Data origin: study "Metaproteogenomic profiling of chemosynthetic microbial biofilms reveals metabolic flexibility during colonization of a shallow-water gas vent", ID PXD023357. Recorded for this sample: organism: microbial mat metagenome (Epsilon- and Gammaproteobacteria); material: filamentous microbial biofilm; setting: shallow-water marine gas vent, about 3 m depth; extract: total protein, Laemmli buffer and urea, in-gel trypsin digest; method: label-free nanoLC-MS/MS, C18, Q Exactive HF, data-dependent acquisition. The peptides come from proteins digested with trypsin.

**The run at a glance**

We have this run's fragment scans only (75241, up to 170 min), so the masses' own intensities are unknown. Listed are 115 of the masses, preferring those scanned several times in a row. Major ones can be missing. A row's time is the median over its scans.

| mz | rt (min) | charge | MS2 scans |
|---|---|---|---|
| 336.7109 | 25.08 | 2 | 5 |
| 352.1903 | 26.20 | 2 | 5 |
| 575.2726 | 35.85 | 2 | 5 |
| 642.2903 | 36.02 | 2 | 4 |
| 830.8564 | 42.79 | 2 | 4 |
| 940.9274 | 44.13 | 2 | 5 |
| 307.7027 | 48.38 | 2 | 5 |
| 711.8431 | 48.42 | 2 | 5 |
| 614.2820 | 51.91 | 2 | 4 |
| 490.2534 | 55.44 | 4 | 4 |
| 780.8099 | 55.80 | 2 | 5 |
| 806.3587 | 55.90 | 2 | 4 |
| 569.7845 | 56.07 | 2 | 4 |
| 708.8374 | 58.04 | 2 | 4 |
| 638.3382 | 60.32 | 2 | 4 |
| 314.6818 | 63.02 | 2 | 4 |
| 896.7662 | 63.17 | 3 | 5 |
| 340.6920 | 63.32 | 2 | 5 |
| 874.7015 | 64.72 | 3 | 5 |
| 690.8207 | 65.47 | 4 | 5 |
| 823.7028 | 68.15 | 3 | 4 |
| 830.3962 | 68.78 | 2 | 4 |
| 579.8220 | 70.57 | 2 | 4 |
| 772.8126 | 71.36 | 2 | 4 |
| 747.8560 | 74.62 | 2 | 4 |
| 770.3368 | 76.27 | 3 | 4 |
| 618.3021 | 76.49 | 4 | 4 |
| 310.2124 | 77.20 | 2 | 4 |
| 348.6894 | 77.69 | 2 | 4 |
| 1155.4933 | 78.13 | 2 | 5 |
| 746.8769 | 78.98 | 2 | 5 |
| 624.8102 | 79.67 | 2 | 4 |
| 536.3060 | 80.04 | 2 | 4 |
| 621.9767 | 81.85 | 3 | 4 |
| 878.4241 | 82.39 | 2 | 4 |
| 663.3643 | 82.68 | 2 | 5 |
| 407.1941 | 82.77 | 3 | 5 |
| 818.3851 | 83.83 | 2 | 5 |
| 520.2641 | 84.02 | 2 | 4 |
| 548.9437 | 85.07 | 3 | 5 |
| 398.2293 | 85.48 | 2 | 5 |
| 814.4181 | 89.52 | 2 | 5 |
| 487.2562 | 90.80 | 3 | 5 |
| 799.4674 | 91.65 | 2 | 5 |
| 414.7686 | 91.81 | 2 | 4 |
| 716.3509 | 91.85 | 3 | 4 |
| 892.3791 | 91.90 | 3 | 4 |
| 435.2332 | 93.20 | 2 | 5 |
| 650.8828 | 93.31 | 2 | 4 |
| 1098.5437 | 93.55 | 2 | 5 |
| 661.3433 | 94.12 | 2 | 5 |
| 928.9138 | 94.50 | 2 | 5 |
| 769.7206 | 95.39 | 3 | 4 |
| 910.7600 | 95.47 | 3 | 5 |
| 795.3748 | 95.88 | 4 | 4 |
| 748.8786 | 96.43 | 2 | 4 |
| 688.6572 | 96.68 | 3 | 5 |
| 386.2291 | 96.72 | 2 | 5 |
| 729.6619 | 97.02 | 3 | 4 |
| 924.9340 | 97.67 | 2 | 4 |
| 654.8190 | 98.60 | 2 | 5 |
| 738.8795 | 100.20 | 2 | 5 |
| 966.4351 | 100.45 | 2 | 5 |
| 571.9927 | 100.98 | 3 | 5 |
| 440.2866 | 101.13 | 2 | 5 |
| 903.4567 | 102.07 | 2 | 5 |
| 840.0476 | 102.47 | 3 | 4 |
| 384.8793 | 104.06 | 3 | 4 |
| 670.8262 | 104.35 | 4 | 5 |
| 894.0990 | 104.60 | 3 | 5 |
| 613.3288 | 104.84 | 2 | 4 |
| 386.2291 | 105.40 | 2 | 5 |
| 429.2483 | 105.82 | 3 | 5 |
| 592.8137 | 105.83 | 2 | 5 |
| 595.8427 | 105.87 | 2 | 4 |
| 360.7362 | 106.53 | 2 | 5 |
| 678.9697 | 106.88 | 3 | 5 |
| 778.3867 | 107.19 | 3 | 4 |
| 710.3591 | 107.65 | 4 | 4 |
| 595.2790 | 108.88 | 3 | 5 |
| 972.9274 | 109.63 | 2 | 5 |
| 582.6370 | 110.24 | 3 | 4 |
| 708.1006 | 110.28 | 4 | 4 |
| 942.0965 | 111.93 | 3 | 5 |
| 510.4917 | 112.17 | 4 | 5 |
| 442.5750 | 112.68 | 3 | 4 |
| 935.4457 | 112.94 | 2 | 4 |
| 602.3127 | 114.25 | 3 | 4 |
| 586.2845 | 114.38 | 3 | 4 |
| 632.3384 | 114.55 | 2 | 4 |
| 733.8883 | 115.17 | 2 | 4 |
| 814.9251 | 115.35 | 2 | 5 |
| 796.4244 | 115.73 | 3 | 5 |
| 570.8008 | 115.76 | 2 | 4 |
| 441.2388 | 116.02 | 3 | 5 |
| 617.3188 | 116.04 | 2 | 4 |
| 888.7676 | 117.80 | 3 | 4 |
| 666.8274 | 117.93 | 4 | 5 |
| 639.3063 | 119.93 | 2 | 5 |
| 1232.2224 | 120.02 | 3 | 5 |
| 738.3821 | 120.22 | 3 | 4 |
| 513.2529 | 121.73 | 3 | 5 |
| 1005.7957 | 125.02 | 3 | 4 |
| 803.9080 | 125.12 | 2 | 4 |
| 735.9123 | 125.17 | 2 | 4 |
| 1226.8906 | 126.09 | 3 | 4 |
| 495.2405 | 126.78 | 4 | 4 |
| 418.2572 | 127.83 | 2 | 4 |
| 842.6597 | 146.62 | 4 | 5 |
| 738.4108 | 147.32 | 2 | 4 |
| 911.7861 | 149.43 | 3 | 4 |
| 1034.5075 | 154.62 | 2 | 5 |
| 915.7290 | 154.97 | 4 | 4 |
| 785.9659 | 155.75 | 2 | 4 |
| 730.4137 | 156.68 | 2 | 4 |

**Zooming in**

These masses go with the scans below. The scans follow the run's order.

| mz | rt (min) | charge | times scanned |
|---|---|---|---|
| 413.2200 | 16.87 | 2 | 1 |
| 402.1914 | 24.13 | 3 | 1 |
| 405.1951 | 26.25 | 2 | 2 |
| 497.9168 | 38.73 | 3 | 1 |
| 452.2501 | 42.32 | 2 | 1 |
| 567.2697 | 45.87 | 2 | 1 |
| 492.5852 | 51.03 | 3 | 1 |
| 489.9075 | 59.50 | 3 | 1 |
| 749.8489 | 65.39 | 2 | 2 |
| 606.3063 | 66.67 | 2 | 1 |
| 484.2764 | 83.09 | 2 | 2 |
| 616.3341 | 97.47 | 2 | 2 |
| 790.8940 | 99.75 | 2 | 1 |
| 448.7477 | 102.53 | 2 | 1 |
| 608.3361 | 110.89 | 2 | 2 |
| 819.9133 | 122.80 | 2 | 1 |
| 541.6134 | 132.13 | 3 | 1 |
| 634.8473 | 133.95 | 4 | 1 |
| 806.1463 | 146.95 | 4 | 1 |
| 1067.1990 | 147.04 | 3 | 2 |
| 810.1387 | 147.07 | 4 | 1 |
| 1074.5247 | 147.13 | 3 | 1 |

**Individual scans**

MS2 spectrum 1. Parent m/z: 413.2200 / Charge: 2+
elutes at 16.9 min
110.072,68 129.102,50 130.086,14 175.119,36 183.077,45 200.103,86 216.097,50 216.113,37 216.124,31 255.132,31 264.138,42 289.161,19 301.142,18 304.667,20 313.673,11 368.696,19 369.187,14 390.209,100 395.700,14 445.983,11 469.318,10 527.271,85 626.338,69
Explained peaks: no assignments
Top hit: no confident match

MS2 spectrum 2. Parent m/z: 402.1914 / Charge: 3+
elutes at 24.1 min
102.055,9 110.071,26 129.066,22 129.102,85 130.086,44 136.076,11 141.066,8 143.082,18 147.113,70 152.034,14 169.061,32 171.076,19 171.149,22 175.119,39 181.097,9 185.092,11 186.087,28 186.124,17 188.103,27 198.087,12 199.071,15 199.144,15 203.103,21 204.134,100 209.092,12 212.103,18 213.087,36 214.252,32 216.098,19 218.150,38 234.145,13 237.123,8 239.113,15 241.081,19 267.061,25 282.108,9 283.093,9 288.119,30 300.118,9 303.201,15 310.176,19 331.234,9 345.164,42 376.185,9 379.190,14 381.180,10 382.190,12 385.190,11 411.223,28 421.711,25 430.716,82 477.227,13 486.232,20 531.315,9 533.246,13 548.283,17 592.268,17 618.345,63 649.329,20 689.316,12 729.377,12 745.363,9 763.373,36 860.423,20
Explained peaks:
* 102.06 = Imm-E
* 110.07 = Imm-H
* 129.10 = y1-H2O
* 130.09 = y1-NH3
* 136.08 = Imm-Y
* 147.11 = y1
* 188.10 = a2
* 198.09 = b2-H2O
* 199.07 = b2-NH3
* 216.10 = b2
* 310.18 = y2
* 382.19 = y6++
* 411.22 = y3
* 421.71 = y7-H2O++
* 430.72 = y7++
* 486.23 = y8-H2O++
* 548.28 = y4
* 649.33 = y5
* 745.36 = y6-H2O
* 763.37 = y6
* 860.42 = y7
Top hit: NTEPNTHTYK
Estimated probability: 0.99

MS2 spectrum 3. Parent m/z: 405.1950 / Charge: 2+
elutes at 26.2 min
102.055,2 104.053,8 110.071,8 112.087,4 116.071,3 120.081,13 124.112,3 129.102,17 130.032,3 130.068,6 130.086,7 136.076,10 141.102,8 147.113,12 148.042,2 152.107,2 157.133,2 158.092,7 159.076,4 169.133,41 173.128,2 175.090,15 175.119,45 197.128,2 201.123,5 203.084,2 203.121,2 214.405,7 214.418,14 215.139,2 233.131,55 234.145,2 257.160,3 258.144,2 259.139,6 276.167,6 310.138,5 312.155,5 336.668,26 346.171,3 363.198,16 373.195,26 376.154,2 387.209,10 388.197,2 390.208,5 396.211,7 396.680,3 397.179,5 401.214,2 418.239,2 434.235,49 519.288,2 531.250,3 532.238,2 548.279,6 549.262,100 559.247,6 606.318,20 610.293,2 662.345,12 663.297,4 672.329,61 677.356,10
Explained peaks:
* 104.05 = Imm-M
* 112.09 = Imm-R-NH3
* 158.09 = y1-NH3
* 159.08 = int(AS)
* 175.12 = y1
* 197.13 = b2-CH4SO
* 233.13 = a2
* 259.14 = y2-NH3
* 276.17 = y2
* 312.16 = b3-CH4SO
* 346.17 = y3-NH3
* 363.20 = y3
* 373.20 = p-CH4SO++
* 376.15 = b3
* 396.68 = p-NH3++
* 434.24 = y4
* 531.25 = y5-H2O
* 532.24 = y5-NH3
* 549.26 = y5
* 662.35 = y6
Top hit: M[+15.9949]IDASTR
Estimated probability: 0.98

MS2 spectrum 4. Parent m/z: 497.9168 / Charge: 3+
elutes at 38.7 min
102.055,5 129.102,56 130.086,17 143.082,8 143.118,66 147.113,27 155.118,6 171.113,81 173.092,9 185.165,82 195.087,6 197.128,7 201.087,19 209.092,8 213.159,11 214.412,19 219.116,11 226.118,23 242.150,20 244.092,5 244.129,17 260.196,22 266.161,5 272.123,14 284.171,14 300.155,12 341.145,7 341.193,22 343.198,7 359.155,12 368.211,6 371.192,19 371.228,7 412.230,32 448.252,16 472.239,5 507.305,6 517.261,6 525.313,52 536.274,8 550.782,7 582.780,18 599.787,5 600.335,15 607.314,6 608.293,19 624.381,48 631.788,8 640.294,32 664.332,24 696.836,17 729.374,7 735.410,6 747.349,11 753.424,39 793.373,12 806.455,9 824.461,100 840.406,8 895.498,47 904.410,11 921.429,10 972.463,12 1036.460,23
Explained peaks:
* 102.06 = Imm-E
* 129.10 = y1-H2O
* 130.09 = y1-NH3
* 147.11 = y1
* 185.17 = a2
* 213.16 = b2
* 260.20 = y2
* 359.16 = int(DKD)
* 371.23 = y3-H2O
* 472.24 = int(IDKD)
* 536.27 = y4
* 550.78 = y10-CH4SO++
* 582.78 = y10++
* 600.34 = y6-CH4SO
* 607.31 = y5
* 608.29 = y11-CH4SO++
* 640.29 = y11++
* 664.33 = y6
* 696.84 = y12++
* 729.37 = y7-CH4SO
* 793.37 = y7
* 904.41 = y8-NH3
* 921.43 = y8
* 972.46 = y9-CH4SO
* 1036.46 = y9
Top hit: VIDKDQEGAM[+15.9949]ELK
Estimated probability: 0.99

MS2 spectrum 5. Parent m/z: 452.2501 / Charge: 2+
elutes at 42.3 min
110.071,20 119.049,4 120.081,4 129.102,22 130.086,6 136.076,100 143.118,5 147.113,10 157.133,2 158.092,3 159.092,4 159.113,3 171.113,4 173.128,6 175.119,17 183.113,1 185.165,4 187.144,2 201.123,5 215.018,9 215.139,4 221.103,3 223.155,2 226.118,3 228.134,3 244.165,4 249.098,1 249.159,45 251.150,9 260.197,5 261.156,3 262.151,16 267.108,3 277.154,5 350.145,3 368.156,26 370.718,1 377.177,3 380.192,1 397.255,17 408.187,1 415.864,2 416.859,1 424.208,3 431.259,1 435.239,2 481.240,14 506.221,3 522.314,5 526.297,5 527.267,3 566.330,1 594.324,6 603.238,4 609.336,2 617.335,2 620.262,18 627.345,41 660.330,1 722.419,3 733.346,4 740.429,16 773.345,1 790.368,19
Explained peaks:
* 110.07 = Imm-H
* 129.10 = y1-H2O
* 130.09 = y1-NH3
* 136.08 = Imm-Y
* 147.11 = y1
* 187.14 = int(LT-CO)
* 215.14 = int(LT)
* 223.16 = int(HL-CO)
* 249.10 = int(EH-H2O)
* 249.16 = a2
* 251.15 = int(HL)
* 260.20 = y2
* 267.11 = int(EH)
* 277.15 = b2
* 350.15 = int(TEH-H2O)
* 368.16 = int(TEH)
* 370.72 = y6++
* 380.19 = int(EHL)
* 397.26 = y3
* 481.24 = int(LTEH)
* 526.30 = y4
* 609.34 = y5-H2O
* 627.35 = y5
* 722.42 = y6-H2O
* 740.43 = y6
Top hit: YLTEHLK
Estimated probability: 0.99

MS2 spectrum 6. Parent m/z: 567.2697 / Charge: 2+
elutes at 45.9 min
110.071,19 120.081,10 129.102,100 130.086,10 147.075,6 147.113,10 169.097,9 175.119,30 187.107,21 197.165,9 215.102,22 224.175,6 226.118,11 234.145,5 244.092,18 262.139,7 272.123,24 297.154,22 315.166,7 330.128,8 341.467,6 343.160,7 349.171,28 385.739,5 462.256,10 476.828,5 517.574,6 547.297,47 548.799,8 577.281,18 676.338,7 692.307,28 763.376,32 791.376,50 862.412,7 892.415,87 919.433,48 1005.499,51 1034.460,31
Explained peaks:
* 129.10 = y1-H2O
* 130.09 = y1-NH3
* 147.11 = y1
* 187.11 = a2
* 215.10 = b2
* 244.09 = int(DGA)
* 262.14 = y2
* 272.12 = b3
* 315.17 = a4
* 330.13 = int(VDD)
* 343.16 = b4
* 349.17 = y3
* 462.26 = y4
* 577.28 = y5
* 692.31 = y6
* 791.38 = y7
* 862.41 = y8
* 919.43 = y9
* 1034.46 = y10
Top hit: VDGAVDDISDK
Estimated probability: 0.99

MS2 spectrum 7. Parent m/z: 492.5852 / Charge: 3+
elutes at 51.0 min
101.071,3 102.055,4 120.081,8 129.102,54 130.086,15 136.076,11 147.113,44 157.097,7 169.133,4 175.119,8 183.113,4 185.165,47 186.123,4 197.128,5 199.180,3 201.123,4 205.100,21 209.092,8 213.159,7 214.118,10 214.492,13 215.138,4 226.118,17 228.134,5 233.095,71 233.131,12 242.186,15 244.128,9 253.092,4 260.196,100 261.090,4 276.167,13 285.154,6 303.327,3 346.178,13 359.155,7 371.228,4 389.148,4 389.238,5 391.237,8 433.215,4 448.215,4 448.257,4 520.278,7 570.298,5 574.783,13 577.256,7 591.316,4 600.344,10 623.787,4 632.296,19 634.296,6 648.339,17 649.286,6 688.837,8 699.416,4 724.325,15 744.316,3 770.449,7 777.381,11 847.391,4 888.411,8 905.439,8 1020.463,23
Compared with scan 4, the neutral mass is about 15.99 Da lighter. Shared peaks include that scan's b2, y1 and y2. Shifted by that mass: that scan's y4 to 520.28, y5 to 591.32, y6 to 648.34, y7 to 777.38, y8 to 905.44.
Explained peaks:
* 101.07 = Imm-Q
* 102.06 = Imm-E
* 129.10 = y1-H2O
* 130.09 = y1-NH3
* 147.11 = y1
* 185.17 = a2
* 213.16 = b2
* 233.10 = int(ME-CO)
* 242.19 = y2-H2O
* 244.13 = int(DK)
* 260.20 = y2
* 261.09 = int(ME)
* 359.16 = int(DKD)
* 371.23 = y3-H2O
* 389.15 = int(EGAM)
* 389.24 = y3
* 520.28 = y4
* 574.78 = y10++
* 591.32 = y5
* 623.79 = y11-NH3++
* 632.30 = y11++
* 648.34 = y6
* 688.84 = y12++
* 777.38 = y7
* 888.41 = y8-NH3
* 905.44 = y8
* 1020.46 = y9
Top hit: VIDKDQEGAMELK
Estimated probability: 0.99

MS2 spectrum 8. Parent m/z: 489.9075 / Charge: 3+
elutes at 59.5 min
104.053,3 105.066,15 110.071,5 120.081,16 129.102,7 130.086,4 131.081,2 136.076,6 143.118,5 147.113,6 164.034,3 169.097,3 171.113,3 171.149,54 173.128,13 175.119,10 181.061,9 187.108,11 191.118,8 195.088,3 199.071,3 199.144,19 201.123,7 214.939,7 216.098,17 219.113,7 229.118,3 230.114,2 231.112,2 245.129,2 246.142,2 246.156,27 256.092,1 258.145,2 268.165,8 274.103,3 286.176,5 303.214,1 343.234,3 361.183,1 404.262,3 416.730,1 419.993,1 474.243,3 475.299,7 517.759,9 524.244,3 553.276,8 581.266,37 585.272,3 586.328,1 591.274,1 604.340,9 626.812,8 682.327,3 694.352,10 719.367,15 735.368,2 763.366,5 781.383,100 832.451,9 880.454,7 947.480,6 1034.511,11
Explained peaks:
* 120.08 = Imm-F
* 129.10 = y1-H2O
* 130.09 = y1-NH3
* 147.11 = y1
* 199.07 = b2-NH3
* 216.10 = b2
* 256.09 = int(ASD-H2O)
* 274.10 = int(ASD)
* 303.21 = y2
* 404.26 = y3
* 416.73 = y7++
* 474.24 = y8++
* 475.30 = y4
* 517.76 = y9++
* 553.28 = y10++
* 586.33 = y5-H2O
* 604.34 = y5
* 626.81 = y11++
* 682.33 = y12-NH3++
* 719.37 = y6
* 832.45 = y7
* 947.48 = y8
* 1034.51 = y9
Top hit: SQFASDLDEATRK
Estimated probability: 0.99

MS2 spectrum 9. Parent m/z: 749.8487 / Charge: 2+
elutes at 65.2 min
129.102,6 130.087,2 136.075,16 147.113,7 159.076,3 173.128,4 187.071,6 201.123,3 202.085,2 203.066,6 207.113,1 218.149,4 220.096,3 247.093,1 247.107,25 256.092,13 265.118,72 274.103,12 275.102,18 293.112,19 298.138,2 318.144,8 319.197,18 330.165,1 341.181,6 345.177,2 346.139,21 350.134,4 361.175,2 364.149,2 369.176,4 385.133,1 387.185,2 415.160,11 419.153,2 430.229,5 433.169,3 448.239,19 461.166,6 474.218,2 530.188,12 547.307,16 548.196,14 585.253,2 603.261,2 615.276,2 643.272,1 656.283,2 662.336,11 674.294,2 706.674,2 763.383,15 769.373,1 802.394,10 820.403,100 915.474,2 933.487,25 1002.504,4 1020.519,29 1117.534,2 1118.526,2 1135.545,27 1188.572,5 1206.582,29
Explained peaks:
* 129.10 = y1-H2O
* 130.09 = y1-NH3
* 136.08 = Imm-Y
* 147.11 = y1
* 159.08 = int(GT)
* 187.07 = int(AD)
* 201.12 = y2-NH3
* 203.07 = int(DS)
* 218.15 = y2
* 256.09 = int(ADS-H2O)
* 265.12 = a2
* 274.10 = int(ADS)
* 275.10 = b2-H2O
* 293.11 = b2
* 330.17 = int(VE[+14.0157]S)
* 346.14 = b3-H2O
* 350.13 = int(YAD)
* 364.15 = b3
* 387.19 = int(ADSL)
* 430.23 = y4-H2O
* 448.24 = y4
* 461.17 = b4-H2O
* 547.31 = y5
* 548.20 = b5-H2O
* 662.34 = y6
* 763.38 = y7
* 802.39 = y8-H2O
* 820.40 = y8
* 915.47 = y9-H2O
* 933.49 = y9
* 1002.50 = y10-H2O
* 1020.52 = y10
* 1117.53 = y11-H2O
* 1118.53 = y11-NH3
* 1135.55 = y11
* 1188.57 = y12-H2O
* 1206.58 = y12
Top hit: EYADSLGTDVE[+14.0157]SAK
Estimated probability: 0.45

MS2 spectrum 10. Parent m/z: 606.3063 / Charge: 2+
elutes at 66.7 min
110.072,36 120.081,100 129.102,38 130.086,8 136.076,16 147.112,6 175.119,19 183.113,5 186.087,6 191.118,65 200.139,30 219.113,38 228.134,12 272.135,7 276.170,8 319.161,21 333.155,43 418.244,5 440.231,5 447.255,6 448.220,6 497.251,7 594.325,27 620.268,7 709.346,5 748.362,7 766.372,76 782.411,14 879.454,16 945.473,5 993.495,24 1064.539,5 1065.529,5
Explained peaks:
* 120.08 = Imm-F
* 129.10 = y1-H2O
* 130.09 = y1-NH3
* 147.11 = y1
* 186.09 = int(AN)
* 191.12 = a2
* 200.14 = int(NL-CO)
* 219.11 = b2
* 228.13 = int(NL)
* 276.17 = int(FK)
* 319.16 = y3
* 333.16 = b3
* 440.23 = y8++
* 447.26 = y4
* 448.22 = int(GDFK)
* 497.25 = y9++
* 594.33 = y5
* 709.35 = y6
* 748.36 = y7-H2O
* 766.37 = y7
* 879.45 = y8
* 993.50 = y9
* 1064.54 = y10
Top hit: FANLGDFKGDK
Estimated probability: 0.99

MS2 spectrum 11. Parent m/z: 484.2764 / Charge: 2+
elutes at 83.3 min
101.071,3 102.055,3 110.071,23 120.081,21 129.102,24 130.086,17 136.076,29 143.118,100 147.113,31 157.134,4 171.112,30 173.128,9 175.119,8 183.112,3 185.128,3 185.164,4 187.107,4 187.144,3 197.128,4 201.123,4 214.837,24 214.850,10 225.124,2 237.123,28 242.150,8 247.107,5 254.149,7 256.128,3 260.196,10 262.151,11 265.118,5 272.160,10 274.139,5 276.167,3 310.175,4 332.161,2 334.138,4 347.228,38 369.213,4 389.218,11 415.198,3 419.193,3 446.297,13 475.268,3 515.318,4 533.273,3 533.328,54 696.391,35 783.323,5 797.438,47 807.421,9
Explained peaks:
* 129.10 = y1-H2O
* 130.09 = y1-NH3
* 136.08 = Imm-Y
* 143.12 = a2
* 147.11 = y1
* 171.11 = b2
* 173.13 = int(SL-CO)
* 183.11 = int(SL-H2O)
* 187.11 = int(SV)
* 201.12 = int(SL)
* 237.12 = int(TY-CO)
* 247.11 = int(TY-H2O)
* 254.15 = b3-H2O
* 256.13 = int(SVS-H2O)
* 260.20 = y2
* 265.12 = int(TY)
* 272.16 = b3
* 274.14 = int(SVS)
* 347.23 = y3
* 446.30 = y4
* 475.27 = p-H2O++
* 515.32 = y5-H2O
* 533.33 = y5
* 696.39 = y6
* 797.44 = y7
Top hit: GLTYSVSLK
Estimated probability: 0.99

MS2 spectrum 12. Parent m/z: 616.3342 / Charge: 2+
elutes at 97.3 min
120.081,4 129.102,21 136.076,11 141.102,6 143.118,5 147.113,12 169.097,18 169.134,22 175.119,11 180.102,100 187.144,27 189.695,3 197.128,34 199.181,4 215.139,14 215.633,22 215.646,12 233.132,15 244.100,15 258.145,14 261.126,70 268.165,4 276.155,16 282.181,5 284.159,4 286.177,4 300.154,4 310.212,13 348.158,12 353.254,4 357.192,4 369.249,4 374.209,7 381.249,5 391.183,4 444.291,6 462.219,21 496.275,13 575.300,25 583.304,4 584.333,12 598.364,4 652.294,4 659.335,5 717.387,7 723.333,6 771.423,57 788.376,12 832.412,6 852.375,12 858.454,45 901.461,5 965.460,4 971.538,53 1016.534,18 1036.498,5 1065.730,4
Explained peaks:
* 129.10 = y1-H2O
* 147.11 = y1
* 197.13 = b2-CH4SO
* 233.13 = a2
* 258.15 = y2-H2O
* 261.13 = b2
* 276.16 = y2
* 284.16 = int(SPV)
* 300.15 = int(LAN[+0.9840])
* 310.21 = b3-CH4SO
* 348.16 = int(M[+15.9949]LS)
* 374.21 = b3
* 381.25 = int(PVLA)
* 391.18 = y3
* 462.22 = y4
* 496.28 = int(PVLAN[+0.9840])
* 575.30 = y5
* 584.33 = p-CH4SO++
* 771.42 = y7
* 858.45 = y8
* 971.54 = y9
Top hit: IM[+15.9949]LSPVLAN[+0.9840]EK
Estimated probability: 0.99

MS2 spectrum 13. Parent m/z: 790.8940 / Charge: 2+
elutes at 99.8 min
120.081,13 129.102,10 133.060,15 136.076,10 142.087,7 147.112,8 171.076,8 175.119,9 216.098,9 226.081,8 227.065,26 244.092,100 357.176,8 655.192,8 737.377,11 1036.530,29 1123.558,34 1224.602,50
Explained peaks:
* 120.08 = Imm-F
* 129.10 = y1-H2O
* 147.11 = y1
* 216.10 = a2
* 226.08 = b2-H2O
* 227.07 = b2-NH3
* 244.09 = b2
* 357.18 = b3
* 737.38 = y7
* 1036.53 = y10
* 1123.56 = y11
* 1224.60 = y12
Top hit: DQITSGEITFEAAAK
Estimated probability: 0.90

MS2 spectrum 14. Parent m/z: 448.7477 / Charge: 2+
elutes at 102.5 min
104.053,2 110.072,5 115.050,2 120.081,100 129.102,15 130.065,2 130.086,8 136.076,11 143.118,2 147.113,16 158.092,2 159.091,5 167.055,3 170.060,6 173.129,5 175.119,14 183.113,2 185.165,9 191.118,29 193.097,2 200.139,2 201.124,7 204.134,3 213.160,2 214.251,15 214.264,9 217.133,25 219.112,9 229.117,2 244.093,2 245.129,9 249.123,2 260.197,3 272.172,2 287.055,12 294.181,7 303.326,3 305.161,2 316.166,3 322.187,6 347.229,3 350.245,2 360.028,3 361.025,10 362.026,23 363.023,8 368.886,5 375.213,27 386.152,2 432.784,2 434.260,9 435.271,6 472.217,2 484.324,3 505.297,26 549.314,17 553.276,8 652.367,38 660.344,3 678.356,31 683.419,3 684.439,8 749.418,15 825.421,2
Explained peaks:
* 120.08 = Imm-F
* 129.10 = y1-H2O
* 130.09 = y1-NH3
* 147.11 = y1
* 173.13 = int(SL-CO)
* 183.11 = int(SL-H2O)
* 191.12 = int(FA-CO)
* 201.12 = int(SL)
* 217.13 = a2
* 219.11 = int(FA)
* 245.13 = b2
* 260.20 = y2
* 316.17 = int(PFA)
* 347.23 = y3
* 375.21 = y7++
* 434.26 = y4
* 505.30 = y5
* 652.37 = y6
* 749.42 = y7
Top hit: FPFASSLK
Estimated probability: 0.99

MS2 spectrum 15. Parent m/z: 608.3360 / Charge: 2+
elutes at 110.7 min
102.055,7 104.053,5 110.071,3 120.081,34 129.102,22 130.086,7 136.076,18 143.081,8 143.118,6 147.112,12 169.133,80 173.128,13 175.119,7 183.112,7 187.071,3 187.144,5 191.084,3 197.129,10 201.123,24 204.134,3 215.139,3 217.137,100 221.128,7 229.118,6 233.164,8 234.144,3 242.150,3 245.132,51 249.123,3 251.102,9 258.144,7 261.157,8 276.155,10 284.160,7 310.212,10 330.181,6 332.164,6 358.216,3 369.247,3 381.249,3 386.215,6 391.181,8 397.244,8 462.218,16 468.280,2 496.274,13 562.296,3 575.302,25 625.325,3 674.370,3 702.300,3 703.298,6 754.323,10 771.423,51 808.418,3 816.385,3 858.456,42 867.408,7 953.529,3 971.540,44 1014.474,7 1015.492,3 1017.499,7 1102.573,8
Compared with scan 12, the neutral mass is about 16.00 Da lighter. Shared peaks include scan 12's y1, y2, y3, y4, y5, y7, y8 and y9. Moved by the same mass: scan 12's b2 to 245.13, b3 to 358.22.
Explained peaks:
* 102.06 = Imm-E
* 104.05 = Imm-M
* 129.10 = y1-H2O
* 130.09 = y1-NH3
* 147.11 = y1
* 169.13 = int(PV-CO)
* 173.13 = int(LS-CO)
* 183.11 = int(LS-H2O)
* 187.07 = int(AN[+0.9840])
* 197.13 = int(PV)
* 201.12 = int(LS)
* 217.14 = a2
* 245.13 = b2
* 258.14 = y2-H2O
* 276.16 = y2
* 284.16 = int(SPV)
* 310.21 = int(PVL)
* 332.16 = int(MLS)
* 358.22 = b3
* 381.25 = int(PVLA)
* 386.22 = y7++
* 391.18 = y3
* 397.24 = int(LSPV)
* 462.22 = y4
* 496.27 = int(PVLAN[+0.9840])
* 575.30 = y5
* 674.37 = y6
* 771.42 = y7
* 858.46 = y8
* 953.53 = y9-H2O
* 971.54 = y9
* 1102.57 = y10
Top hit: IMLSPVLAN[+0.9840]EK
Estimated probability: 0.99

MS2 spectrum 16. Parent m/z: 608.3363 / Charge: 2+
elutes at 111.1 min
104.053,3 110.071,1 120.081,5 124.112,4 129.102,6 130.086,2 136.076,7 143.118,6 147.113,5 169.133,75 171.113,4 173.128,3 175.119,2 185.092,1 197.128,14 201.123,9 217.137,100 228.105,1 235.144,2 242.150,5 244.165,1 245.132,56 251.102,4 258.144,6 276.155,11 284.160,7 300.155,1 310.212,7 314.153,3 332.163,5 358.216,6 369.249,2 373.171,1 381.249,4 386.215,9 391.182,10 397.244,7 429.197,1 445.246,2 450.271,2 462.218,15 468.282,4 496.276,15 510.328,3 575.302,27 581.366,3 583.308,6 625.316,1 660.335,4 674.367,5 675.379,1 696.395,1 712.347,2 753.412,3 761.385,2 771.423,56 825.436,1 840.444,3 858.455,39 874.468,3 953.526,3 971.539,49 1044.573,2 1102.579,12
The same precursor as scan 15 and at about the same time. Recurring here: that scan's y4, y5, y6, y7, y7++, y8, y9 and y10.
Explained peaks:
* 104.05 = Imm-M
* 129.10 = y1-H2O
* 130.09 = y1-NH3
* 147.11 = y1
* 169.13 = int(PV-CO)
* 173.13 = int(LS-CO)
* 185.09 = int(SP)
* 197.13 = int(PV)
* 201.12 = int(LS)
* 217.14 = a2
* 245.13 = b2
* 258.14 = y2-H2O
* 276.16 = y2
* 284.16 = int(SPV)
* 300.16 = int(LAN[+0.9840])
* 310.21 = int(PVL)
* 314.15 = int(MLS-H2O)
* 332.16 = int(MLS)
* 358.22 = b3
* 373.17 = y3-H2O
* 381.25 = int(PVLA)
* 386.22 = y7++
* 391.18 = y3
* 397.24 = int(LSPV)
* 429.20 = int(LAN[+0.9840]E)
* 445.25 = b4
* 462.22 = y4
* 496.28 = int(PVLAN[+0.9840])
* 575.30 = y5
* 625.32 = int(PVLAN[+0.9840]E)
* 674.37 = y6
* 753.41 = y7-H2O
* 771.42 = y7
* 840.44 = y8-H2O
* 858.46 = y8
* 953.53 = y9-H2O
* 971.54 = y9
* 1102.58 = y10
Top hit: IMLSPVLAN[+0.9840]EK
Estimated probability: 0.99

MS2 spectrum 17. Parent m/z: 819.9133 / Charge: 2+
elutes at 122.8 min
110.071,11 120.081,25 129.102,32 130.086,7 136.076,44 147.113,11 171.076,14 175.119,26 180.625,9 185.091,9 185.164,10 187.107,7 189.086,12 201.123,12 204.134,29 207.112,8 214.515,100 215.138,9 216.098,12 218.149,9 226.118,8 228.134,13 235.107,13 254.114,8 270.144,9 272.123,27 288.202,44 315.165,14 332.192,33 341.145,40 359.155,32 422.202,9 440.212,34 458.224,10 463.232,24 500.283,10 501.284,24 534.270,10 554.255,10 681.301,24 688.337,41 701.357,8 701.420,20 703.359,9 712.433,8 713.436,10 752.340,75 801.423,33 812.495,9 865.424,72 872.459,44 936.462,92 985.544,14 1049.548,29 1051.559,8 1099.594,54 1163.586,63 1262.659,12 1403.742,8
Explained peaks:
* 129.10 = y1-H2O
* 130.09 = y1-NH3
* 147.11 = y1
* 171.08 = b2-H2O
* 187.11 = y2-NH3
* 189.09 = b2
* 204.13 = y2
* 228.13 = int(NL)
* 272.12 = b3-H2O
* 315.17 = y3-NH3
* 332.19 = y3
* 359.16 = b4-H2O
* 458.22 = b5-H2O
* 463.23 = y4
* 534.27 = y5
* 681.30 = y6
* 703.36 = b7
* 752.34 = y7
* 801.42 = y8-CH4SO
* 865.42 = y8
* 872.46 = y9-CH4SO
* 936.46 = y9
* 985.54 = y10-CH4SO
* 1049.55 = y10
* 1099.59 = y11-CH4SO
* 1163.59 = y11
* 1262.66 = y12
Top hit: STTSVNLAIAM[+15.9949]AMQGK
Estimated probability: 0.99

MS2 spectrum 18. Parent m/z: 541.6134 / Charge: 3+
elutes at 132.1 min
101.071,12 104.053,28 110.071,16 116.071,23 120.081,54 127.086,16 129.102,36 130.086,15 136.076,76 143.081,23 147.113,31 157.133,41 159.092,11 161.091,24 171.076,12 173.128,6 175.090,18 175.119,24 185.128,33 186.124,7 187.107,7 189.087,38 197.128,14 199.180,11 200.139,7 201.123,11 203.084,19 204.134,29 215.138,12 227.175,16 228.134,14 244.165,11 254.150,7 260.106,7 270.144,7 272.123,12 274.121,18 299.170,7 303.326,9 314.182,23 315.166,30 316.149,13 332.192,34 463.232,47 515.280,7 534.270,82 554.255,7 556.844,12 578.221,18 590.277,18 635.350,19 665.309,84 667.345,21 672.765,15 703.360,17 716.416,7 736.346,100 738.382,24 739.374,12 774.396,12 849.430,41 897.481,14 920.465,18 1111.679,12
Compared with scan 17, the neutral mass is about 15.99 Da lighter. Shared peaks include scan 17's b2, b7, y1, y2, y3, y4 and y5. Moved by the same mass: scan 17's y6 to 665.31, y7 to 736.35, y8 to 849.43, y9 to 920.47.
Explained peaks:
* 101.07 = Imm-Q
* 104.05 = Imm-M
* 129.10 = y1-H2O
* 130.09 = y1-NH3
* 147.11 = y1
* 157.13 = int(LA-CO)
* 161.09 = a2
* 171.08 = b2-H2O
* 175.09 = int(AM-CO)
* 185.13 = int(LA)
* 186.12 = y2-H2O
* 187.11 = y2-NH3
* 189.09 = b2
* 200.14 = int(NL-CO)
* 203.08 = int(AM)
* 204.13 = y2
* 228.13 = int(NL)
* 260.11 = int(MQ)
* 272.12 = b3-H2O
* 274.12 = int(AMA)
* 299.17 = int(NLA)
* 314.18 = y3-H2O
* 315.17 = y3-NH3
* 332.19 = y3
* 463.23 = y4
* 534.27 = y5
* 590.28 = b6
* 665.31 = y6
* 667.35 = y13++
* 703.36 = b7
* 736.35 = y7
* 774.40 = b8
* 849.43 = y8
* 920.47 = y9
Top hit: STTSVNLAIAMAMQGK
Estimated probability: 0.99

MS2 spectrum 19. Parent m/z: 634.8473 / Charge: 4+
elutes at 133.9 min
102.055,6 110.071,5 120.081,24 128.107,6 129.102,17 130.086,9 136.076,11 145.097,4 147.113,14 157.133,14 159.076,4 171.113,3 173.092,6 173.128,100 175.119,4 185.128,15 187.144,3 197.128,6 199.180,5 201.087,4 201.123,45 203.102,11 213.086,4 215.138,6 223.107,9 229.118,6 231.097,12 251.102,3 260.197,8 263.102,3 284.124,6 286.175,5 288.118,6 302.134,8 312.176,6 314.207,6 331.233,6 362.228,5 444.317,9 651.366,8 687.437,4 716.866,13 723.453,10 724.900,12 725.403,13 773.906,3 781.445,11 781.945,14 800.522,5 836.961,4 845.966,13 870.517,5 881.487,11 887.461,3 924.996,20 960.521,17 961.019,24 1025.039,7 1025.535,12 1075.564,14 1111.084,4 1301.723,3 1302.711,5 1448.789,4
Explained peaks:
* 102.06 = Imm-E
* 120.08 = Imm-F
* 129.10 = y1-H2O
* 130.09 = y1-NH3
* 145.10 = int(AT-CO)
* 147.11 = y1
* 157.13 = int(LA-CO)
* 159.08 = int(AS)
* 173.09 = int(AT)
* 173.13 = a2
* 185.13 = int(LA)
* 201.09 = int(EA)
* 201.12 = b2
* 203.10 = int(TE-CO)
* 213.09 = int(TE-H2O)
* 229.12 = int(DL)
* 231.10 = int(TE)
* 260.20 = y2
* 263.10 = int(FD)
* 284.12 = int(ATE-H2O)
* 286.18 = int(LAT)
* 288.12 = int(EAS)
* 302.13 = int(ATE)
* 314.21 = b3
* 331.23 = y3
* 444.32 = y4
* 651.37 = y11++
* 687.44 = y6
* 724.90 = y12++
* 725.40 = y12++ iso1
* 781.45 = y13++
* 781.95 = y13++ iso1
* 800.52 = y7
* 836.96 = y14-H2O++
* 845.97 = y14++
* 881.49 = y15++
* 925.00 = y16++
* 960.52 = y17++
* 961.02 = y17++ iso1
* 1025.04 = y18++
* 1025.54 = y18++ iso1
* 1075.56 = y19++
* 1111.08 = y20++
* 1301.72 = y11
* 1448.79 = y12
Top hit: SILATEASAELFDEEKLKDLALK isolated at M+2
Estimated probability: 0.99

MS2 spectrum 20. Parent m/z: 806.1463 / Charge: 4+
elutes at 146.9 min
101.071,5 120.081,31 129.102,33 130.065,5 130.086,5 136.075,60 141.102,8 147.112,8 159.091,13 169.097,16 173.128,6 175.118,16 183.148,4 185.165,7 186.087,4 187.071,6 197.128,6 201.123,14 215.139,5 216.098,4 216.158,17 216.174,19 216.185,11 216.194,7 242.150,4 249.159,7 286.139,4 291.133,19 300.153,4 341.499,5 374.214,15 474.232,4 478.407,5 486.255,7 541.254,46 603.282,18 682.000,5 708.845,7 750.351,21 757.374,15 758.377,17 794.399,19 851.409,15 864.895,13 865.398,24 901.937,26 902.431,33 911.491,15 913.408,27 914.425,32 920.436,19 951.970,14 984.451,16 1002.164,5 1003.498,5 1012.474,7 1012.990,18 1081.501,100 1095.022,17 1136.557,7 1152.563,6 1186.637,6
Explained peaks:
* 101.07 = Imm-Q
* 120.08 = Imm-F
* 136.08 = Imm-Y
* 141.10 = int(PA-CO)
* 169.10 = int(PA)
* 173.13 = int(TV-CO)
* 175.12 = y1
* 187.07 = int(DA)
* 197.13 = int(VP)
* 201.12 = int(TV)
* 215.14 = int(IT)
* 300.15 = int(LGE)
* 374.21 = y3
* 486.26 = b4
* 541.25 = y9++
* 603.28 = y5
* 750.35 = y6
* 757.37 = b7
* 851.41 = y15++
* 864.90 = b16++
* 865.40 = b16++ iso1
* 901.94 = y16++
* 902.43 = b8-H2O
* 913.41 = y7
* 914.43 = b17++
* 920.44 = b8
* 984.45 = y8
* 1012.99 = b19-NH3++
* 1081.50 = y9
* 1095.02 = y20++
Top hit: LKEDAEAYLGETVTDAVITVPAYFNDAQR, carrying a sodium ion in place of a proton (+21.982 Da) at an undetermined site
Estimated probability: 0.90

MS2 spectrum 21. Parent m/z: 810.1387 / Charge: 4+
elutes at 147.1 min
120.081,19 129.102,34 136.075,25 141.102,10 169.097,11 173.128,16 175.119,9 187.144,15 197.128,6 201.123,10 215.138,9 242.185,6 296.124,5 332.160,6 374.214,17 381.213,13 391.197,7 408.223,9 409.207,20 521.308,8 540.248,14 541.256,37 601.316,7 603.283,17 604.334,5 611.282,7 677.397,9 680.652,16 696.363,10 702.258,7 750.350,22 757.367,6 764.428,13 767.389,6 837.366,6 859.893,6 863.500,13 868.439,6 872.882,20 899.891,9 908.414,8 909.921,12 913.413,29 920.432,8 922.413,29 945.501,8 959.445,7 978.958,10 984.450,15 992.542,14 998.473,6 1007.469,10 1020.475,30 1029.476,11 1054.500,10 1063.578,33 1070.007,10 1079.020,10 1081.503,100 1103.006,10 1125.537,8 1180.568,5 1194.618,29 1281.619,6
Against scan 20, the neutral mass is about 15.97 Da heavier. Shared peaks include that scan's y1, y3, y5, y6, y7, y8, y9 and y9++. Moved by the same mass, divided by the ion's charge: scan 20's b16++ to 872.88, b17++ to 922.41, y16++ to 909.92, y20++ to 1103.01.
Explained peaks:
* 120.08 = Imm-F
* 136.08 = Imm-Y
* 141.10 = int(PA-CO)
* 169.10 = int(PA)
* 173.13 = int(TV-CO)
* 175.12 = y1
* 187.14 = int(IT-CO)
* 197.13 = int(VP)
* 201.12 = int(TV)
* 215.14 = int(IT)
* 242.19 = b2
* 332.16 = int(PAY)
* 374.21 = y3
* 541.26 = y9++
* 603.28 = y5
* 750.35 = y6
* 757.37 = b7
* 837.37 = b15++
* 872.88 = b16++
* 909.92 = y16++
* 913.41 = y7
* 920.43 = b8
* 922.41 = b17++
* 959.45 = y17++
* 978.96 = b18++
* 984.45 = y8
* 1020.48 = b19-H2O++
* 1029.48 = b19++
* 1070.01 = b20-H2O++
* 1079.02 = b20++
* 1081.50 = y9
* 1103.01 = y20++
* 1180.57 = y10
* 1281.62 = y11
Top hit: LKEDAEAYLGETVTDAVITVPAYFNDAQR with a potassium ion in place of a proton (+37.956 Da); the site is not settled
Estimated probability: 0.90

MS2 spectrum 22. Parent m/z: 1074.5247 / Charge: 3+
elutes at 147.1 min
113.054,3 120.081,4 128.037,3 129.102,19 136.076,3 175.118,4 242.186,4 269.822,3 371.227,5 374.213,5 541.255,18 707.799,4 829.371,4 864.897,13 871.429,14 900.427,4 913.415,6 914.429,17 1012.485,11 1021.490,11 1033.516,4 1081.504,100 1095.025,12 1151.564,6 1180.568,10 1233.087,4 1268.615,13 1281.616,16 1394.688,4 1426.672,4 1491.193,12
The same neutral mass as scan 20, in a different charge state and at about the same time. A modification may sit on another residue here, which would move the fragments between the two sites. Shared peaks include that scan's b16++, b17++, y1, y3, y7, y9, y9++ and y20++.
Explained peaks:
* 120.08 = Imm-F
* 136.08 = Imm-Y
* 175.12 = y1
* 242.19 = b2
* 371.23 = b3
* 374.21 = y3
* 541.26 = y9++
* 829.37 = b15++
* 864.90 = b16++
* 913.42 = y7
* 914.43 = b17++
* 1012.49 = b19-H2O++
* 1021.49 = b19++
* 1033.52 = b9
* 1081.50 = y9
* 1095.03 = y20++
* 1151.56 = y21++
* 1180.57 = y10
* 1233.09 = y22++
* 1268.62 = y23++
* 1281.62 = y11
* 1394.69 = y12
Top hit: LKEDAEAYLGETVTDAVITVPAYFNDAQR, carrying a sodium ion in place of a proton (+21.982 Da) at an undetermined site
Estimated probability: 0.90

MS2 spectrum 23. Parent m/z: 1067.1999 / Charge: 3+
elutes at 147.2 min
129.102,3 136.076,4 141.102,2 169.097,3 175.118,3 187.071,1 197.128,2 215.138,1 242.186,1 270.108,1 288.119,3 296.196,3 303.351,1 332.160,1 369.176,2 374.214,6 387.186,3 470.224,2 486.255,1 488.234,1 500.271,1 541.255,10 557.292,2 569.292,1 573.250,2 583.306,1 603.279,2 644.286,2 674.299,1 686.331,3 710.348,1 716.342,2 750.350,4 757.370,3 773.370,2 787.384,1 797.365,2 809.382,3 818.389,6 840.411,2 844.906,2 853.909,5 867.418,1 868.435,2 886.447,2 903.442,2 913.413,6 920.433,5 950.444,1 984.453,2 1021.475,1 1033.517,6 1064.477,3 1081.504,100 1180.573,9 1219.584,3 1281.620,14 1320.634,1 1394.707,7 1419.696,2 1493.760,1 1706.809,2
Against scan 22, this peptide measures about 21.97 Da lighter. The peaks in common include that scan's y1, y3, y7, y9, y9++, y10, y11 and y12. Moved by the same mass, divided by the ion's charge: scan 22's b15++ to 818.39, b16++ to 853.91, b17++ to 903.44.
Explained peaks:
* 136.08 = Imm-Y
* 141.10 = int(PA-CO)
* 169.10 = int(PA)
* 175.12 = y1
* 187.07 = int(DA)
* 197.13 = int(VP)
* 215.14 = int(IT)
* 242.19 = b2
* 270.11 = int(GET-H2O)
* 288.12 = int(GET)
* 332.16 = int(PAY)
* 374.21 = y3
* 387.19 = int(GETV)
* 486.26 = b4
* 541.26 = y9++
* 557.29 = b5
* 603.28 = y5
* 686.33 = b6
* 710.35 = b13++
* 750.35 = y6
* 757.37 = b7
* 809.38 = b15-H2O++
* 818.39 = b15++
* 844.91 = b16-H2O++
* 853.91 = b16++
* 903.44 = b17++
* 913.41 = y7
* 920.43 = b8
* 984.45 = y8
* 1033.52 = b9
* 1064.48 = y9-NH3
* 1081.50 = y9
* 1180.57 = y10
* 1219.58 = b11
* 1281.62 = y11
* 1320.63 = b12
* 1394.71 = y12
* 1419.70 = b13
* 1493.76 = y13
* 1706.81 = b16
Top hit: LKEDAEAYLGETVTDAVITVPAYFNDAQR
Estimated probability: 0.99

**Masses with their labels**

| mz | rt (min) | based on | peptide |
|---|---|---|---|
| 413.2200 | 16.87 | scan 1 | unknown |
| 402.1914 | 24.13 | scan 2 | NTEPNTHTYK |
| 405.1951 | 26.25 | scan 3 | M[+15.9949]IDASTR |
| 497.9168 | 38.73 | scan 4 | VIDKDQEGAM[+15.9949]ELK |
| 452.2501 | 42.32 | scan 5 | YLTEHLK |
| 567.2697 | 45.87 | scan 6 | VDGAVDDISDK |
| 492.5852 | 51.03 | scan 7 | VIDKDQEGAMELK |
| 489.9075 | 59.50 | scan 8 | SQFASDLDEATRK |
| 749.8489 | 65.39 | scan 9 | EYADSLGTDVE[+14.0157]SAK (only a guess) |
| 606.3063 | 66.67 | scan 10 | FANLGDFKGDK |
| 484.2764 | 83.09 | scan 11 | GLTYSVSLK |
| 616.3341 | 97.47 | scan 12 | IM[+15.9949]LSPVLAN[+0.9840]EK |
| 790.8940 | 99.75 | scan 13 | DQITSGEITFEAAAK |
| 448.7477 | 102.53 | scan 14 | FPFASSLK |
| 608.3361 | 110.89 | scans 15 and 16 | IMLSPVLAN[+0.9840]EK |
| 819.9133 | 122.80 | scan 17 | STTSVNLAIAM[+15.9949]AMQGK |
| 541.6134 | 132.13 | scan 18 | STTSVNLAIAMAMQGK |
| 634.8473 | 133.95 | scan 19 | SILATEASAELFDEEKLKDLALK isolated at M+2 |
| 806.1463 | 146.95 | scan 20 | LKEDAEAYLGETVTDAVITVPAYFNDAQR with a sodium ion in place of a proton (+21.982 Da) (unlocalised) |
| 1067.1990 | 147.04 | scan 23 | LKEDAEAYLGETVTDAVITVPAYFNDAQR |
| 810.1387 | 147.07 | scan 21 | LKEDAEAYLGETVTDAVITVPAYFNDAQR with a potassium ion in place of a proton (+37.956 Da) (unlocalised) |
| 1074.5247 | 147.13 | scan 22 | LKEDAEAYLGETVTDAVITVPAYFNDAQR plus a sodium ion in place of a proton (+21.982 Da), site not determined |